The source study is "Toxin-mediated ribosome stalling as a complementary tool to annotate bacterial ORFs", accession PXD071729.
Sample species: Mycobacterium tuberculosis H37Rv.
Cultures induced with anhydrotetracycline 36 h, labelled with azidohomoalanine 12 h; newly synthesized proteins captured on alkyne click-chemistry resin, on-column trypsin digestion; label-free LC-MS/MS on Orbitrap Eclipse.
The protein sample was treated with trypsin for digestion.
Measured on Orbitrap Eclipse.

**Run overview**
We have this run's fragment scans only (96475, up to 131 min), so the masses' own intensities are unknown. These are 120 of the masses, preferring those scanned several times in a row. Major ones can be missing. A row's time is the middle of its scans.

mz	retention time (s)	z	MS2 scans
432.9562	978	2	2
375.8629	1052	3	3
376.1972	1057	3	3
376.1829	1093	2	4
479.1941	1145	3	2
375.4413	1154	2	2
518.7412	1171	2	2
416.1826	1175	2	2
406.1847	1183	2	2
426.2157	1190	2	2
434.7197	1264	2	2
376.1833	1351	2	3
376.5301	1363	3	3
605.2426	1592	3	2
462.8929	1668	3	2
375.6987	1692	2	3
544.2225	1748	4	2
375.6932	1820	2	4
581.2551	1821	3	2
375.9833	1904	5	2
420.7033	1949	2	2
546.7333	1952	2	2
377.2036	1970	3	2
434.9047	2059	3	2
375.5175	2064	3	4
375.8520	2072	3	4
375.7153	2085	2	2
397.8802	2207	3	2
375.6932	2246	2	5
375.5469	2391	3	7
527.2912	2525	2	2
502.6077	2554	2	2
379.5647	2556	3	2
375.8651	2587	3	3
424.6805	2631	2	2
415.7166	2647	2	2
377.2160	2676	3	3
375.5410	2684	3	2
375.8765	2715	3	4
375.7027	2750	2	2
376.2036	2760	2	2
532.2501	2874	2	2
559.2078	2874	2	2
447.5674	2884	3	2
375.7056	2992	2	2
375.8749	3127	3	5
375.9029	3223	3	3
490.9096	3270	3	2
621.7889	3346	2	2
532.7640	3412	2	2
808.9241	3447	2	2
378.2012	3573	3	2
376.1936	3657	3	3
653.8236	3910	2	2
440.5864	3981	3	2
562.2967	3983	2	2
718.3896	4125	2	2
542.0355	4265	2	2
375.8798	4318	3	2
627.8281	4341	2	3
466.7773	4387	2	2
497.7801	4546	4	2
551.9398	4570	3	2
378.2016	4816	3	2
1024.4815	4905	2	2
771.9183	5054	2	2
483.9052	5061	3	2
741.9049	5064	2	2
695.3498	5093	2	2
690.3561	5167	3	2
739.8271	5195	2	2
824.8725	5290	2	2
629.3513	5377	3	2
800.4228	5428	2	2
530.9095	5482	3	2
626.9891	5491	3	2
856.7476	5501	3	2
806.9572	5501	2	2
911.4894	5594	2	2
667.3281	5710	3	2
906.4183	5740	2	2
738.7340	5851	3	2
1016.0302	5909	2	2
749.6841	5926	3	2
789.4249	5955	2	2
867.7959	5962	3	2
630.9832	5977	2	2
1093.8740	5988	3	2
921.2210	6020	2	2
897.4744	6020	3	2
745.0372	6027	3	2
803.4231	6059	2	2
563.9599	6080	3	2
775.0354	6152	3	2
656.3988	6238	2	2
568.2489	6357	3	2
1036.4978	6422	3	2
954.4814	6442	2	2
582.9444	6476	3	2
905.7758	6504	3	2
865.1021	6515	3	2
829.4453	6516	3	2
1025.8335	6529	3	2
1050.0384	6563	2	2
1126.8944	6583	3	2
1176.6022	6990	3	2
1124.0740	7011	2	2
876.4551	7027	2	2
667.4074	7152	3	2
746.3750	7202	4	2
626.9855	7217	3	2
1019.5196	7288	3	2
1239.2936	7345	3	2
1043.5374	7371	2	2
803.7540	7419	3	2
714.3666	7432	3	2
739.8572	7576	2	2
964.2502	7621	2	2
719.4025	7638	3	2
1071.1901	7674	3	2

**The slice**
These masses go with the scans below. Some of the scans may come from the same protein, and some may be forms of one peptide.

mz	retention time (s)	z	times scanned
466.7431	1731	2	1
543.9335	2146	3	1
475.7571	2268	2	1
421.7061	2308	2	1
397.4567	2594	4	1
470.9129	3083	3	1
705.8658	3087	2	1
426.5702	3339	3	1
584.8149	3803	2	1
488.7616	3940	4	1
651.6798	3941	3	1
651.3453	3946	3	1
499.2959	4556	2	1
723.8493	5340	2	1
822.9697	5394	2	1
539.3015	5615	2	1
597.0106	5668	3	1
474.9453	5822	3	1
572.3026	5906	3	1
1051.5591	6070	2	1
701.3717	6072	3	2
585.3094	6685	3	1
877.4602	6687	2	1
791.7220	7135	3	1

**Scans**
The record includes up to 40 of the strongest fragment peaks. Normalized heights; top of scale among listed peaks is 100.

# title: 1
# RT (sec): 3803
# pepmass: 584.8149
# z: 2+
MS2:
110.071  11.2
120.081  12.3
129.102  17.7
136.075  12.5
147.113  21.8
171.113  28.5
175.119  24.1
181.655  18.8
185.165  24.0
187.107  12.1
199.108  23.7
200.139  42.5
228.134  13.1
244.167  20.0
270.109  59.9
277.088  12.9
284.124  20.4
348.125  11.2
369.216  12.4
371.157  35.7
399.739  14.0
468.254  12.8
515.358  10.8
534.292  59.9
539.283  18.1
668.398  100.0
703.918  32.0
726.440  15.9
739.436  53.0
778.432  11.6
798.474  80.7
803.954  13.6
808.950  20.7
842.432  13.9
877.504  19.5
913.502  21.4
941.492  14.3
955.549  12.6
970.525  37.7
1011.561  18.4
Best match: TPGDPADIAAIK
Estimated confidence: almost certain, 99%
Runners-up: n/a
Fragment matches:
y1-H2O	129.102
y1	147.113
a2	171.113
b2	199.108
a3	228.134
int(PGD)	270.109
int(DPA)	284.124
b4	371.157
y8(2+)	399.739
y5	515.358
y11(2+)	534.292
int(PADIAA)	539.283
y8	798.474
y9	913.502
y10	970.525

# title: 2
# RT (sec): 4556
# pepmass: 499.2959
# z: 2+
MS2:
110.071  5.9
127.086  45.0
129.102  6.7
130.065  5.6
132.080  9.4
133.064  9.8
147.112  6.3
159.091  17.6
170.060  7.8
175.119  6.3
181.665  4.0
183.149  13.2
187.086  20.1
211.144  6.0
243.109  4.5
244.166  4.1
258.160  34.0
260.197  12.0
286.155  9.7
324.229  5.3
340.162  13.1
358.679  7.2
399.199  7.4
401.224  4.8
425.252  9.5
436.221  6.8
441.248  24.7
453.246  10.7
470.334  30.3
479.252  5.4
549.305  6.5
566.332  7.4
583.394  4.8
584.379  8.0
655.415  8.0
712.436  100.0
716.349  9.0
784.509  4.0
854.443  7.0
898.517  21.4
Best match: VWGANPILK
Estimated confidence: almost certain, 99%
Runners-up: n/a
Fragment matches:
y1-H2O	129.102
y1	147.112
immonium W	159.091
int(PI-CO)	183.149
int(PI)	211.144
int(GAN)	243.109
a2	258.160
y2	260.197
b2	286.155
int(PIL)	324.229
int(GANP)	340.162
y8-NH3(2+)	441.248
y4	470.334
y5	584.379
y6	655.415
y7	712.436
y8	898.517

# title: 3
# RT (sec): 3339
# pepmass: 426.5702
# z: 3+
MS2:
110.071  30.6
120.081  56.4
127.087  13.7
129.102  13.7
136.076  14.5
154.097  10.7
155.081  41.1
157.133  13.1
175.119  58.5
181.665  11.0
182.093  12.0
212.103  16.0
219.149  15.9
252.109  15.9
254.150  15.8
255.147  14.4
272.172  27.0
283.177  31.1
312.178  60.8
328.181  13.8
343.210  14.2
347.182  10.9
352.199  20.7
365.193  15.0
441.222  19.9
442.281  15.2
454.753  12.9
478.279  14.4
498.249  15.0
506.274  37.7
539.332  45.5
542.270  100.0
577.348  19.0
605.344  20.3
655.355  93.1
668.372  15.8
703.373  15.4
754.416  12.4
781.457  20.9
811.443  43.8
Best match: QALGPGVITEHR
Estimated confidence: almost certain, 99%
Runners-up: n/a
Fragment matches:
immonium H	110.071
int(GP-CO)	127.087
int(GP)	155.081
y1	175.119
b2-H2O	182.093
int(GPG)	212.103
int(PGV)	254.150
y2	312.178
y5(2+)	328.181
b4-H2O	352.199
y3	441.222
y8(2+)	454.753
b6-H2O	506.274
y4	542.270
b7-H2O	605.344
y5	655.355
y6	754.416
y7	811.443
Further peaks fit a co-eluting peptide: FVNHIEPVAPR/3 at m/z 426.90, with y2 272.172, y3 343.210, y4 442.281, b4 498.249, y5 539.332, y6 668.372, y7 781.457

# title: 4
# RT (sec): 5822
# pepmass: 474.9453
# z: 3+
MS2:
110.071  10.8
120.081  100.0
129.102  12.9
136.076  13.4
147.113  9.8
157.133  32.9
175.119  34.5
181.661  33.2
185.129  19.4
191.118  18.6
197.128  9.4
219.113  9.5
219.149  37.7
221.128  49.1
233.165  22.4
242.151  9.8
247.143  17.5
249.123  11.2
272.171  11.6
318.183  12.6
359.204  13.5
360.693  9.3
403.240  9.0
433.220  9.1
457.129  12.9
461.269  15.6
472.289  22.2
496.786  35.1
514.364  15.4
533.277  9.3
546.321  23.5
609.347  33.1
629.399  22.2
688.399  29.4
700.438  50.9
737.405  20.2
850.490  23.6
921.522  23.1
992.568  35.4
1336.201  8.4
Best match: LAFVAALQHLSPR
Estimated confidence: almost certain, 99%
Runners-up: n/a
Fragment matches:
immonium H	110.071
immonium F	120.081
a2	157.133
y1	175.119
b2	185.129
int(AF-CO)	191.118
int(AF)	219.113
int(FV-CO)	219.149
int(LQ)	242.151
int(FV)	247.143
y2	272.171
int(AFV)	318.183
y3	359.204
y6-NH3(2+)	360.693
y8(2+)	461.269
y4	472.289
y9(2+)	496.786
y10(2+)	546.321
y5	609.347
y6	737.405
y7	850.490
y8	921.522
y9	992.568

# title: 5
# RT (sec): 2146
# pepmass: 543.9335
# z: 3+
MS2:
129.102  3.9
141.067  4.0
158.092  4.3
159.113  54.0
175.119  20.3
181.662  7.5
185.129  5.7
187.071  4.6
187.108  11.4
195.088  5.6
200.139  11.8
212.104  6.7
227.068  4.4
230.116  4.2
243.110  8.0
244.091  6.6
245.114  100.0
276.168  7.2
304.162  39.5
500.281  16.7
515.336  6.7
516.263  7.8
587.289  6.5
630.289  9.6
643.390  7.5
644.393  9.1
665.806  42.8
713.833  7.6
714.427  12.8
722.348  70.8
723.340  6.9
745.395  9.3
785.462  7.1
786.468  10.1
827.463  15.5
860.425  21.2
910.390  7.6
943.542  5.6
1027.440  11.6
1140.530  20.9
Best match: SVLAENSGREPADER
Estimated confidence: almost certain, 99%
Runners-up: n/a
Fragment matches:
y1-NH3	158.092
a2	159.113
y1	175.119
int(LA)	185.129
int(AD)	187.071
b2	187.108
y2	304.162
b5	500.281
y5	587.289
y11(2+)	630.289
y12(2+)	665.806
y13-NH3(2+)	713.833
y13(2+)	722.348

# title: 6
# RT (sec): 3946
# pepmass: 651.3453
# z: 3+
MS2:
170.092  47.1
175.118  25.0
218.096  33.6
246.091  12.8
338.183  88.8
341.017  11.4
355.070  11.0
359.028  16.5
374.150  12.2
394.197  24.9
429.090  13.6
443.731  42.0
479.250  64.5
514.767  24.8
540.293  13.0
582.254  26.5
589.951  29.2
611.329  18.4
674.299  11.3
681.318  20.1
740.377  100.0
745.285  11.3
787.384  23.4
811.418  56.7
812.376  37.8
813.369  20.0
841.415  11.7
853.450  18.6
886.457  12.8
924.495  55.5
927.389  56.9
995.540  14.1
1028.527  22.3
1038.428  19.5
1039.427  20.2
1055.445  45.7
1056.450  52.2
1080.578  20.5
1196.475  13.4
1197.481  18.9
Best match: AHNHDVLVAALAGTAQHAR
Estimated confidence: highly likely, 90%
Runners-up: n/a
Fragment matches:
y1	175.118
b7(2+)	394.197
b8(2+)	443.731
b9(2+)	479.250
b10(2+)	514.767
b6	674.299
y7	740.377
b7	787.384
y8	811.418
b8	886.457
y9	924.495
y10	995.540
b10	1028.527
Further peaks fit a co-eluting peptide: NMQDMVEDYR/2 at m/z 650.77, with b2 246.091, y2 338.183, b3 374.150, y4 582.254, y5 681.318, y7 927.389, y8 1055.445

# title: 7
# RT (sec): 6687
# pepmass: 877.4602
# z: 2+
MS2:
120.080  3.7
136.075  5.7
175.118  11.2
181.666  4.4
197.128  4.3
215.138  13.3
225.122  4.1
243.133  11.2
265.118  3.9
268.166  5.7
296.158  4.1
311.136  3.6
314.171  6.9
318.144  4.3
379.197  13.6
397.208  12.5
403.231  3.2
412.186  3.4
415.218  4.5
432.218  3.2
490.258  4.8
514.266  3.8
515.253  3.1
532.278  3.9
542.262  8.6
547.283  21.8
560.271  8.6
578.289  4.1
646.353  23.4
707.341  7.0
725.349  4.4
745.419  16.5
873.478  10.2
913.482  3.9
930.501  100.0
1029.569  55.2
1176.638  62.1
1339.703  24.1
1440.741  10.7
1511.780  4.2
Best match: ELATYFVGQVVGSLDR
Estimated confidence: almost certain, 99%
Runners-up: n/a
Fragment matches:
immonium F	120.080
immonium Y	136.075
y1	175.118
a2	215.138
b2-H2O	225.122
b2	243.133
int(TY)	265.118
b3-H2O	296.158
int(YF)	311.136
b3	314.171
b4-H2O	397.208
y3	403.231
int(TYF)	412.186
b4	415.218
y4	490.258
y5	547.283
b5-H2O	560.271
b5	578.289
y6	646.353
b6-H2O	707.341
b6	725.349
y7	745.419
y8	873.478
y9-NH3	913.482
y9	930.501
y10	1029.569
y11	1176.638
y12	1339.703
y13	1440.741
y14	1511.780

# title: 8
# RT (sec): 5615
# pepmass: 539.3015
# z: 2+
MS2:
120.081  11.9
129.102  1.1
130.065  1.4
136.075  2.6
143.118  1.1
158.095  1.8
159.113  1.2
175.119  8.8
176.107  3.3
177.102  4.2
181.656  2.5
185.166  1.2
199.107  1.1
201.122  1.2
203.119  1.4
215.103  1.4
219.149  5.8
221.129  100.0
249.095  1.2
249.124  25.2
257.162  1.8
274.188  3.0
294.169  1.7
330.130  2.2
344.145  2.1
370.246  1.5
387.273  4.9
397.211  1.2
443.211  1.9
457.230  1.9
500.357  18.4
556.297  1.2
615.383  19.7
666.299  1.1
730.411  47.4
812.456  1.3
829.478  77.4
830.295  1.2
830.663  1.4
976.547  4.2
Best match: TFVDDLLVR
Estimated confidence: almost certain, 99%
Runners-up: n/a
Fragment matches:
immonium F	120.081
y1-NH3	158.095
y1	175.119
int(VD)	215.103
a2	221.129
b2	249.124
y2-NH3	257.162
y2	274.188
int(VDD)	330.130
int(DDL)	344.145
y3-NH3	370.246
y3	387.273
int(VDDL)	443.211
int(DDLL)	457.230
y4	500.357
y5	615.383
y6	730.411
y7-NH3	812.456
y7	829.478
y8	976.547

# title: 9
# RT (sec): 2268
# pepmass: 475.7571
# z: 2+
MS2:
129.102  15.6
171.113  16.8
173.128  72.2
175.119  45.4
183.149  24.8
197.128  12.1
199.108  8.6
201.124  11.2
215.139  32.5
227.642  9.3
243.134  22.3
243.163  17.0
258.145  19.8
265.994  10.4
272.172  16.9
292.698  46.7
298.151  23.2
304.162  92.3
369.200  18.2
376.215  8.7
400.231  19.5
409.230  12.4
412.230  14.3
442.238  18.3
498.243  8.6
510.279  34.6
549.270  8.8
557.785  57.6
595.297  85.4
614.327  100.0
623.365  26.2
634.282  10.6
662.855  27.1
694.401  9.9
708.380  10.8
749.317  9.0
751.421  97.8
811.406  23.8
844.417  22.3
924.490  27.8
Best match: ELIPEGHR
Estimated confidence: almost certain, 99%
Runners-up: n/a
Fragment matches:
y1	175.119
a2	215.139
b2	243.134
y5(2+)	298.151
y3	369.200
y4	498.243
y5	595.297
y6	708.380
Further peaks fit a co-eluting peptide: SLGAITHPR/2 at m/z 476.27, with b2 201.124, b3 258.145, y2 272.172, y3 409.230, y4 510.279, y5 623.365, y6 694.401, y7 751.421

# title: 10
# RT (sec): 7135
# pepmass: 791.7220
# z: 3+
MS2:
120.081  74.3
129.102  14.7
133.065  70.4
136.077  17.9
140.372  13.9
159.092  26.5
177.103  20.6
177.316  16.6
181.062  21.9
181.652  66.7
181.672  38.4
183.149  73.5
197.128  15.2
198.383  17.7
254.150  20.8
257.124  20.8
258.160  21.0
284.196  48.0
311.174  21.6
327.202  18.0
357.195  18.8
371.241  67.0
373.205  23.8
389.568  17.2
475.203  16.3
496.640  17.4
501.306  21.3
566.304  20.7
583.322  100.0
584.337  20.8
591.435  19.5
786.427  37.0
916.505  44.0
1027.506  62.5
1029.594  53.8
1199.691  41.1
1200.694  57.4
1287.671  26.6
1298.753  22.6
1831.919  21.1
Best match: unknown

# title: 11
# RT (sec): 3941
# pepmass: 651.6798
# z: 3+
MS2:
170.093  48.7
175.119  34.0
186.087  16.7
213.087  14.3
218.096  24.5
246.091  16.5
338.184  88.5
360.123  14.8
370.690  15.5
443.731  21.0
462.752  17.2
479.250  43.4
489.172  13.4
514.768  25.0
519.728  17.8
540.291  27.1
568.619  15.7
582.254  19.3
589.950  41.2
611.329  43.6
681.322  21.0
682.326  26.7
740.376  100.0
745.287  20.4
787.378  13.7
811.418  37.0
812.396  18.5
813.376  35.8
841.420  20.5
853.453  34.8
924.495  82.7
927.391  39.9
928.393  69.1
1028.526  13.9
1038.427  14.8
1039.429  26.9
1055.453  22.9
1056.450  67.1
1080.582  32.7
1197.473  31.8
Best match: AHNHDVLVAALAGTAQHAR picked at isotope +1
Estimated confidence: highly likely, 90%
Runners-up: n/a
Fragment matches:
y1	175.119
y7(2+)	370.690
b8(2+)	443.731
y9(2+)	462.752
b9(2+)	479.250
b10(2+)	514.768
y7	740.376
b7	787.378
y8	811.418
y9	924.495
b10	1028.526

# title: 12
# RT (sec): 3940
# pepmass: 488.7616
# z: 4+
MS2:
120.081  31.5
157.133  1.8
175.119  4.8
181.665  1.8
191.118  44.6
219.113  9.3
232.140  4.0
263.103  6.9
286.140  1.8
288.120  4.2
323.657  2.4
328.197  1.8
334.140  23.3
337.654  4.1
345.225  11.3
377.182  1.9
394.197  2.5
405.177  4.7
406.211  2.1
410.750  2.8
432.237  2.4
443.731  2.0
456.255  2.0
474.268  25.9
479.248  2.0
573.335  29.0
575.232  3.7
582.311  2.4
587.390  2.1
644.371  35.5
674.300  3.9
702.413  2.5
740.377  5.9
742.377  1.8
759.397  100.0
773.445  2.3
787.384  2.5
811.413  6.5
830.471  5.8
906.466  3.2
The same neutral mass as scan 6, at another charge and at about the same time. The peaks in common include that scan's b6, b7, b7(2+), b8(2+), b9(2+), y1, y7 and y8.
Best match: AHNHDVLVAALAGTAQHAR
Estimated confidence: highly likely, 90%
Runners-up: n/a
Fragment matches:
y1	175.119
b5(2+)	288.120
b6(2+)	337.654
b7(2+)	394.197
y8(2+)	406.211
b8(2+)	443.731
b9(2+)	479.248
b5	575.232
y5	582.311
b6	674.300
y7	740.377
b7	787.384
y8	811.413
Further peaks fit a co-eluting peptide: AFDAVELGR/2 at m/z 489.26, with b2 219.113, y2 232.140, b3 334.140, y3 345.225, b4 405.177, y4 474.268, y5 573.335, y6 644.371, y7 759.397, y8 906.466

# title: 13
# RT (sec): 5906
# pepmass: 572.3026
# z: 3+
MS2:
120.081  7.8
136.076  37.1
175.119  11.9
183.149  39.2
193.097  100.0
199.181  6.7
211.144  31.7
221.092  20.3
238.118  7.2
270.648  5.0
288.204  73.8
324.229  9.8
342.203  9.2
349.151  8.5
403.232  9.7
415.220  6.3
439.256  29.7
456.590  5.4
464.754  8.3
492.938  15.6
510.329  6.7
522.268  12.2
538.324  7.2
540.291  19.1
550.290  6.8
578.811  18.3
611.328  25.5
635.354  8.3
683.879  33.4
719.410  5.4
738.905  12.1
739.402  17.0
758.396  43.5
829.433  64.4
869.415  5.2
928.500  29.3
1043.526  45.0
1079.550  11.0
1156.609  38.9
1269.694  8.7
Best match: GYQPLLDVAFAHDIR
Estimated confidence: almost certain, 99%
Runners-up: n/a
Fragment matches:
immonium F	120.081
immonium Y	136.076
y1	175.119
int(PL-CO)	183.149
a2	193.097
int(PL)	211.144
b2	221.092
y4(2+)	270.648
y2	288.204
int(PLL)	324.229
int(LLD)	342.203
b3	349.151
y3	403.232
y7(2+)	415.220
int(PLLD)	439.256
y8(2+)	464.754
y9(2+)	522.268
int(PLLDV)	538.324
y4	540.291
y10(2+)	578.811
y5	611.328
y11(2+)	635.354
y12(2+)	683.879
y13-H2O(2+)	738.905
y13-NH3(2+)	739.402
y6	758.396
y7	829.433
y8	928.500
y9	1043.526
y10	1156.609
y11	1269.694

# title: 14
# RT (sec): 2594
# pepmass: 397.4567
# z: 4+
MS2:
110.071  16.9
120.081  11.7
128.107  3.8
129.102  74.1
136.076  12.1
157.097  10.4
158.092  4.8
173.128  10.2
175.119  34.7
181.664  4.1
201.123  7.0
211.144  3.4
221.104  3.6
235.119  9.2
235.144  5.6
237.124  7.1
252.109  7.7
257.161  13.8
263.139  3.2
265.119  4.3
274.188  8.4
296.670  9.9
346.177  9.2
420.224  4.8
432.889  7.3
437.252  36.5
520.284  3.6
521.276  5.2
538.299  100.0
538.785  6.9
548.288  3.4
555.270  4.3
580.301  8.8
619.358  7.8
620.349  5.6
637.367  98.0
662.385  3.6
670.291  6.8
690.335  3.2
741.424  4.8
Best match: no peptide assigned

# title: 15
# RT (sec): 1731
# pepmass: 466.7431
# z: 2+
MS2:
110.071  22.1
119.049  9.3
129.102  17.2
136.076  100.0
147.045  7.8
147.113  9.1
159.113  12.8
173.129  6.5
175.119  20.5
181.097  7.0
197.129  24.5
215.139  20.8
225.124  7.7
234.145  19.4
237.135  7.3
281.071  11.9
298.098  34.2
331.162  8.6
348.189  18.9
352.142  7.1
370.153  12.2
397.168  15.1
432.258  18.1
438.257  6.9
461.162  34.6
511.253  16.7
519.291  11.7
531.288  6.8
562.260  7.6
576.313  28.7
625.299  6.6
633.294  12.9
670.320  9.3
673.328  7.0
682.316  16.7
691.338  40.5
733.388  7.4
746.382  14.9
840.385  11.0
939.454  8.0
Best match: SVLAENSGR
Estimated confidence: highly likely, 85%
Runners-up: n/a
Fragment matches:
a2	159.113
y1	175.119
y5	562.260
y6	633.294
y7	746.382
Further peaks fit a co-eluting peptide: YC(cam)HVGTGNYNSK/3 at m/z 467.21, with y1 147.113, y2 234.145, y3 348.189, b3 461.162, y4 511.253, y6 682.316, y8 840.385, y9 939.454

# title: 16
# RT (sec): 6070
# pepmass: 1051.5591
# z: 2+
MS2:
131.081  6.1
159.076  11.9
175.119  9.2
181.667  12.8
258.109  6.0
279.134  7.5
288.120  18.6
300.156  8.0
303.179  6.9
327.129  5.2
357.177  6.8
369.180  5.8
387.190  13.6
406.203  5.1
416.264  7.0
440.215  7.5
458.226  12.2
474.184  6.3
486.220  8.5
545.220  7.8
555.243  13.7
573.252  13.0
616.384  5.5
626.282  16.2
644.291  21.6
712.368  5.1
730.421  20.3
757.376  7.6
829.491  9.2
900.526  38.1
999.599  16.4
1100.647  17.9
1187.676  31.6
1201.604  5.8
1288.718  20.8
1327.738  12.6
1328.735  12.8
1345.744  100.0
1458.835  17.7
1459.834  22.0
Best match: SAEVADAIGTSTVAVNSLLQR
Estimated confidence: almost certain, 99%
Runners-up: n/a
Fragment matches:
a2	131.081
b2	159.076
y1	175.119
int(ADA)	258.109
b3	288.120
int(AEV)	300.156
y2	303.179
int(VADA)	357.177
b4-H2O	369.180
b4	387.190
y3	416.264
b5-H2O	440.215
b5	458.226
b6-H2O	555.243
b6	573.252
y5	616.384
b7-H2O	626.282
b7	644.291
y6	730.421
b8	757.376
y7	829.491
y8	900.526
y9	999.599
y10	1100.647
y11	1187.676
y12	1288.718
y13-H2O	1327.738
y13-NH3	1328.735
y13	1345.744
y14	1458.835
y14 isotope	1459.834

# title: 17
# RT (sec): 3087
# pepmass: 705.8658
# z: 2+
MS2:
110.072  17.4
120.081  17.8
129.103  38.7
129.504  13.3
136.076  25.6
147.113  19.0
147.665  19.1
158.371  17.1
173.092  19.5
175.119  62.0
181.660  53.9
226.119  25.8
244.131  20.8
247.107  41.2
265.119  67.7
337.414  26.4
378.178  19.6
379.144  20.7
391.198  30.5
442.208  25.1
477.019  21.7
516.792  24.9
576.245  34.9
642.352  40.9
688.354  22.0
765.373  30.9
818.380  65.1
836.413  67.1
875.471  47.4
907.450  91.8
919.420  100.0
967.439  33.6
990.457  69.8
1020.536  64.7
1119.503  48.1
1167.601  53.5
Best match: DKFLAATSSDTVR
Estimated confidence: almost certain, 99%
Runners-up: n/a
Fragment matches:
immonium F	120.081
y1	175.119
b2-H2O	226.119
b2	244.131
b3	391.198
y7	765.373
y8	836.413
y9	907.450
y10	1020.536
y11	1167.601

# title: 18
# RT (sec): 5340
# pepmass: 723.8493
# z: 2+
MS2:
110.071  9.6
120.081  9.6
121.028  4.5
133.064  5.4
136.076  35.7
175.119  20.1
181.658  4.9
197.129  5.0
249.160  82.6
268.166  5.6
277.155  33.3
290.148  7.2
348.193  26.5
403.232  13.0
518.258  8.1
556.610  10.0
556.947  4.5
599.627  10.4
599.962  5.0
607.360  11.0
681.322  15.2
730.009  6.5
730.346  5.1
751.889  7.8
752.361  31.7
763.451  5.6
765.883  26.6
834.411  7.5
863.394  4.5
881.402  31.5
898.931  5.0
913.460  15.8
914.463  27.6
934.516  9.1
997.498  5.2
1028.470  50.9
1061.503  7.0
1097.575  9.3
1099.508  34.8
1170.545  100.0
Best match: YIAAFEAYDIDR
Estimated confidence: almost certain, 99%
Runners-up: n/a
Fragment matches:
immonium F	120.081
immonium Y	136.076
y1	175.119
a2	249.160
b2	277.155
y2	290.148
b3	348.193
y3	403.232
y4	518.258
y5	681.322
y6	752.361
y7-H2O	863.394
y7	881.402
y8	1028.470
y9	1099.508
y10	1170.545

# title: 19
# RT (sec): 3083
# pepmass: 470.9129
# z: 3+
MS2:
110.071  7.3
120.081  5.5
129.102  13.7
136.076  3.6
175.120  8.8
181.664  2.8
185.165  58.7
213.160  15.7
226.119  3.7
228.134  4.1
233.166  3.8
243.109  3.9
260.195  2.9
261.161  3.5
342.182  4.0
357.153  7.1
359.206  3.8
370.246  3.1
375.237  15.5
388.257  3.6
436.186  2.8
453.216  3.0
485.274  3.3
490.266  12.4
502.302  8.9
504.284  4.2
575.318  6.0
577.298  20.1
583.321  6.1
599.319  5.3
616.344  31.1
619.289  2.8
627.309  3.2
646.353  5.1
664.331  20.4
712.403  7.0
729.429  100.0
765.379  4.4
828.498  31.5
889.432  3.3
Best match: DKFLAATSSDTVR
Estimated confidence: almost certain, 99%
Runners-up: n/a
Fragment matches:
immonium F	120.081
y1	175.120
b2-H2O	226.119
y3	375.237
y4	490.266
b4	504.284
b5	575.318
y5	577.298
b6	646.353
y6	664.331
y7	765.379
Further peaks fit a co-eluting peptide: IVINNQLK/2 at m/z 471.29, with b2 213.160, y3 388.257, y4 502.302, y5 616.344, y6 729.429, y7 828.498

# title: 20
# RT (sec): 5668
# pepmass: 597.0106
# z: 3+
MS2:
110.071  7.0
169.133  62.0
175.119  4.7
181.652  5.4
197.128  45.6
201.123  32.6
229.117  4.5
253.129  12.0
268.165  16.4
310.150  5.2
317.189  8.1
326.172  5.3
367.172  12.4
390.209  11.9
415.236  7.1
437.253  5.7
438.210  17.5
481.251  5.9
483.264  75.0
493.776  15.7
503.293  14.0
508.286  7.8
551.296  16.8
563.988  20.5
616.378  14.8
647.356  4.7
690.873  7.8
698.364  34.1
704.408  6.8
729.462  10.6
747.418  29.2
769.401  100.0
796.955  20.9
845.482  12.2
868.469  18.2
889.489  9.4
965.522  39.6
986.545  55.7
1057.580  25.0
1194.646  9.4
Best match: VPVLSVHAPC(cam)LLISQR
Estimated confidence: almost certain, 99%
Runners-up: n/a
Fragment matches:
immonium H	110.071
a2	169.133
y1	175.119
b2	197.128
int(LS)	201.123
y3	390.209
int(LSVH)	437.253
y8(2+)	493.776
y4	503.293
y15(3+)	563.988
y5	616.378
y11(2+)	647.356
y12(2+)	690.873
y6	729.462
y13(2+)	747.418
y14(2+)	796.955
y15(2+)	845.482
y7	889.489
y8	986.545
y9	1057.580
y10	1194.646

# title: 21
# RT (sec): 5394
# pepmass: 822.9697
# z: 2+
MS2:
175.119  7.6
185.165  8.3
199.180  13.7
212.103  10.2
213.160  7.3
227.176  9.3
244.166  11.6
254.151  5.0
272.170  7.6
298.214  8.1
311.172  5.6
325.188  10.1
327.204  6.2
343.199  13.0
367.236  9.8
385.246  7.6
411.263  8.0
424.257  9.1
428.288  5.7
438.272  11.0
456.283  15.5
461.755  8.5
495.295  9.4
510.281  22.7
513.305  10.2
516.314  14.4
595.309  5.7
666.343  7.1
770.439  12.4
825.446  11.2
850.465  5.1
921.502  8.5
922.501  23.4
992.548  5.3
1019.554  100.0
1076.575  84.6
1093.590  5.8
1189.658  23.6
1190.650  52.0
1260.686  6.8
Best match: LIASALGPPPPDLVER
Estimated confidence: almost certain, 99%
Runners-up: n/a
Fragment matches:
y1	175.119
int(LV-CO)	185.165
a2	199.180
int(LV)	213.160
b2	227.176
b3	298.214
int(IASA)	343.199
b4-H2O	367.236
b4	385.246
a5	428.288
b5-H2O	438.272
b5	456.283
y8(2+)	461.755
y9(2+)	510.281
y4	516.314
y7	825.446
y8	922.501
y9	1019.554
y10	1076.575
y11	1189.658
y12	1260.686

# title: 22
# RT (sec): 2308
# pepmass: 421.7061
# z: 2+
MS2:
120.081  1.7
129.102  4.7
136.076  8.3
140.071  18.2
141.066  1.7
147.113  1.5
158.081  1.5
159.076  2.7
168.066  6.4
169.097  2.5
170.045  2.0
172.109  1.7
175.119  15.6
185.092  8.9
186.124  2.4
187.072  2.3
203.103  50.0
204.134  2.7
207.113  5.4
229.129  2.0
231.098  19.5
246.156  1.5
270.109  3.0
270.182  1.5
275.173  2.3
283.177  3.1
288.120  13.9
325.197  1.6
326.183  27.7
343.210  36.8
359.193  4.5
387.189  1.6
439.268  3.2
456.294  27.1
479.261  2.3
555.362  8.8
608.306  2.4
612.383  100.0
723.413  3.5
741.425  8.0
Best match: AYEGFAGK
Estimated confidence: highly likely, 90%
Runners-up: n/a
Fragment matches:
immonium F	120.081
y1-H2O	129.102
immonium Y	136.076
y1	147.113
y2-H2O	186.124
y2	204.134
a2	207.113
y3	275.173
y5	479.261
y6	608.306
Further peaks fit a co-eluting peptide: TEGVIPAR/2 at m/z 421.74, with y1 175.119, b2 231.098, y2 246.156, b3 288.120, y3 343.210, b4 387.189, y4 456.294, y5 555.362, y6 612.383, y7 741.425

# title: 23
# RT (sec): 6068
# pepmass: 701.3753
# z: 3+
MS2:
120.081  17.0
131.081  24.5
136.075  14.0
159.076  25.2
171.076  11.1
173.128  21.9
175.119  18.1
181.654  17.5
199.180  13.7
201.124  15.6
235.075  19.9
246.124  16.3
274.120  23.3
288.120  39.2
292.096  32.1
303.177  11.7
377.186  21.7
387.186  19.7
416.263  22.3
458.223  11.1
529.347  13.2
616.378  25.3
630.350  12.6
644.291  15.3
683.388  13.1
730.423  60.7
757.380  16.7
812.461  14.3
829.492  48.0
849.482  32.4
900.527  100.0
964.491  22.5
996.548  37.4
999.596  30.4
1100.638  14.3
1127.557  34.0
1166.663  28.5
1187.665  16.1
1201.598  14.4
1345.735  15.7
Same neutral mass as scan 16, at another charge and at about the same time. Recurring here: that scan's y5, y6, y7, y8, y9, y10, y11 and y13.
Best match: SAEVADAIGTSTVAVNSLLQR
Estimated confidence: almost certain, 99%
Runners-up: n/a
Fragment matches:
a2	131.081
b2	159.076
int(TV-CO)	173.128
y1	175.119
int(TV)	201.124
b3	288.120
y2	303.177
b4	387.186
y3	416.263
b5	458.223
y4	529.347
y5	616.378
b7	644.291
y6	730.423
b8	757.380
y7-NH3	812.461
y7	829.492
y8	900.527
y9	999.596
y10	1100.638
y11	1187.665
y13	1345.735
Further peaks fit a co-eluting peptide: SM(ox)GLFGNGFLLTK/2 at m/z 700.87, with b2 235.075, b3 292.096, y8 849.482, y9 996.548, y11 1166.663

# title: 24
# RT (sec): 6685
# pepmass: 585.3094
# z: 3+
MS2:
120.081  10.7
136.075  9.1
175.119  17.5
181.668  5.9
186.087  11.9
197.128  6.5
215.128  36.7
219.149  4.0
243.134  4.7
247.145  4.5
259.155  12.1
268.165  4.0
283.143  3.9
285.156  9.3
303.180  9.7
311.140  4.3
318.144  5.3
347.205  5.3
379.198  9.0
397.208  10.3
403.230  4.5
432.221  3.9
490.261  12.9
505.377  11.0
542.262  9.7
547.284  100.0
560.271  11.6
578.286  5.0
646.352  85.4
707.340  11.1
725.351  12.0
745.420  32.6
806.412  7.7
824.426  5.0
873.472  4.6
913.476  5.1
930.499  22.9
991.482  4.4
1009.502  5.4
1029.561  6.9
Same neutral mass as scan 7, in a different charge state and at about the same time. Recurring here: scan 7's y3, y4, y5, y6, y7, y8, y9 and y10.
Best match: ELATYFVGQVVGSLDR
Estimated confidence: almost certain, 99%
Runners-up: n/a
Fragment matches:
immonium F	120.081
immonium Y	136.075
y1	175.119
int(GQ)	186.087
int(FV-CO)	219.149
b2	243.134
int(FV)	247.145
int(YF-CO)	283.143
int(VGQ)	285.156
int(YF)	311.140
b4-H2O	397.208
y3	403.230
int(FVGQ)	432.221
y4	490.261
y5	547.284
b5-H2O	560.271
b5	578.286
y6	646.352
b6-H2O	707.340
b6	725.351
y7	745.420
b7-H2O	806.412
b7	824.426
y8	873.472
y9-NH3	913.476
y9	930.499
b9-H2O	991.482
b9	1009.502
y10	1029.561

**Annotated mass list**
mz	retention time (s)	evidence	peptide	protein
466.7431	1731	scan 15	SVLAENSGR	sigG
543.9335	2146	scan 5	SVLAENSGREPADER	sigG
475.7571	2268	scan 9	ELIPEGHR	Rv1533
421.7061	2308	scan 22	AYEGFAGK	sigG
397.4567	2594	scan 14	unknown	-
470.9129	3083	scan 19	DKFLAATSSDTVR	Rv1533
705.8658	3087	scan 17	DKFLAATSSDTVR	Rv1533
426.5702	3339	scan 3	QALGPGVITEHR	Conserved protein (O07237)
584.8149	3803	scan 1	TPGDPADIAAIK	Conserved protein (O07237)
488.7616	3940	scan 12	AHNHDVLVAALAGTAQHAR	Rv1533
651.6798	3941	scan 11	AHNHDVLVAALAGTAQHAR picked at isotope +1	Rv1533
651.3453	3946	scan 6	AHNHDVLVAALAGTAQHAR	Rv1533
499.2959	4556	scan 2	VWGANPILK	Rv0498
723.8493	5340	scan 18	YIAAFEAYDIDR	sigG
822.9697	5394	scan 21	LIASALGPPPPDLVER	Rv1533
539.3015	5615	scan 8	TFVDDLLVR	Rv1533
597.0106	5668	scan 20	VPVLSVHAPC(cam)LLISQR	Rv0498
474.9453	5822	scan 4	LAFVAALQHLSPR	sigG
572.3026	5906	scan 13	GYQPLLDVAFAHDIR	Rv1533
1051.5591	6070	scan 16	SAEVADAIGTSTVAVNSLLQR	sigG
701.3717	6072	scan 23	SAEVADAIGTSTVAVNSLLQR	sigG
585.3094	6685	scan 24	ELATYFVGQVVGSLDR	Rv1533
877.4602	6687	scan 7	ELATYFVGQVVGSLDR	Rv1533
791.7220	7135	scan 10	unknown	-

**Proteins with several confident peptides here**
- Scans 1 and 3: 2 peptides of Conserved protein (Rv0310c, O07237). These scans cover residues 8-19 and 71-82 of its 163 residues.
- Scans 2 and 20: 2 peptides of Uncharacterized protein Rv0498 (Rv0498, P9WKU1). These scans cover residues 59-83 of its 280 residues.
- Scans 4, 5, 15, 16, 18, 22 and 23: 6 peptides of ECF RNA polymerase sigma factor SigG (sigG, P9WGG5). These scans cover residues 40-54, 97-104, 180-192, 207-227 and 258-269 of its 370 residues.
- Scans 6, 7, 8, 9, 11, 12, 13, 17, 19, 21 and 24: 7 peptides of Putative monooxygenase Rv1533 (Rv1533, O06179). These scans cover residues 88-104, 128-177, 262-274 and 332-347 of its 375 residues.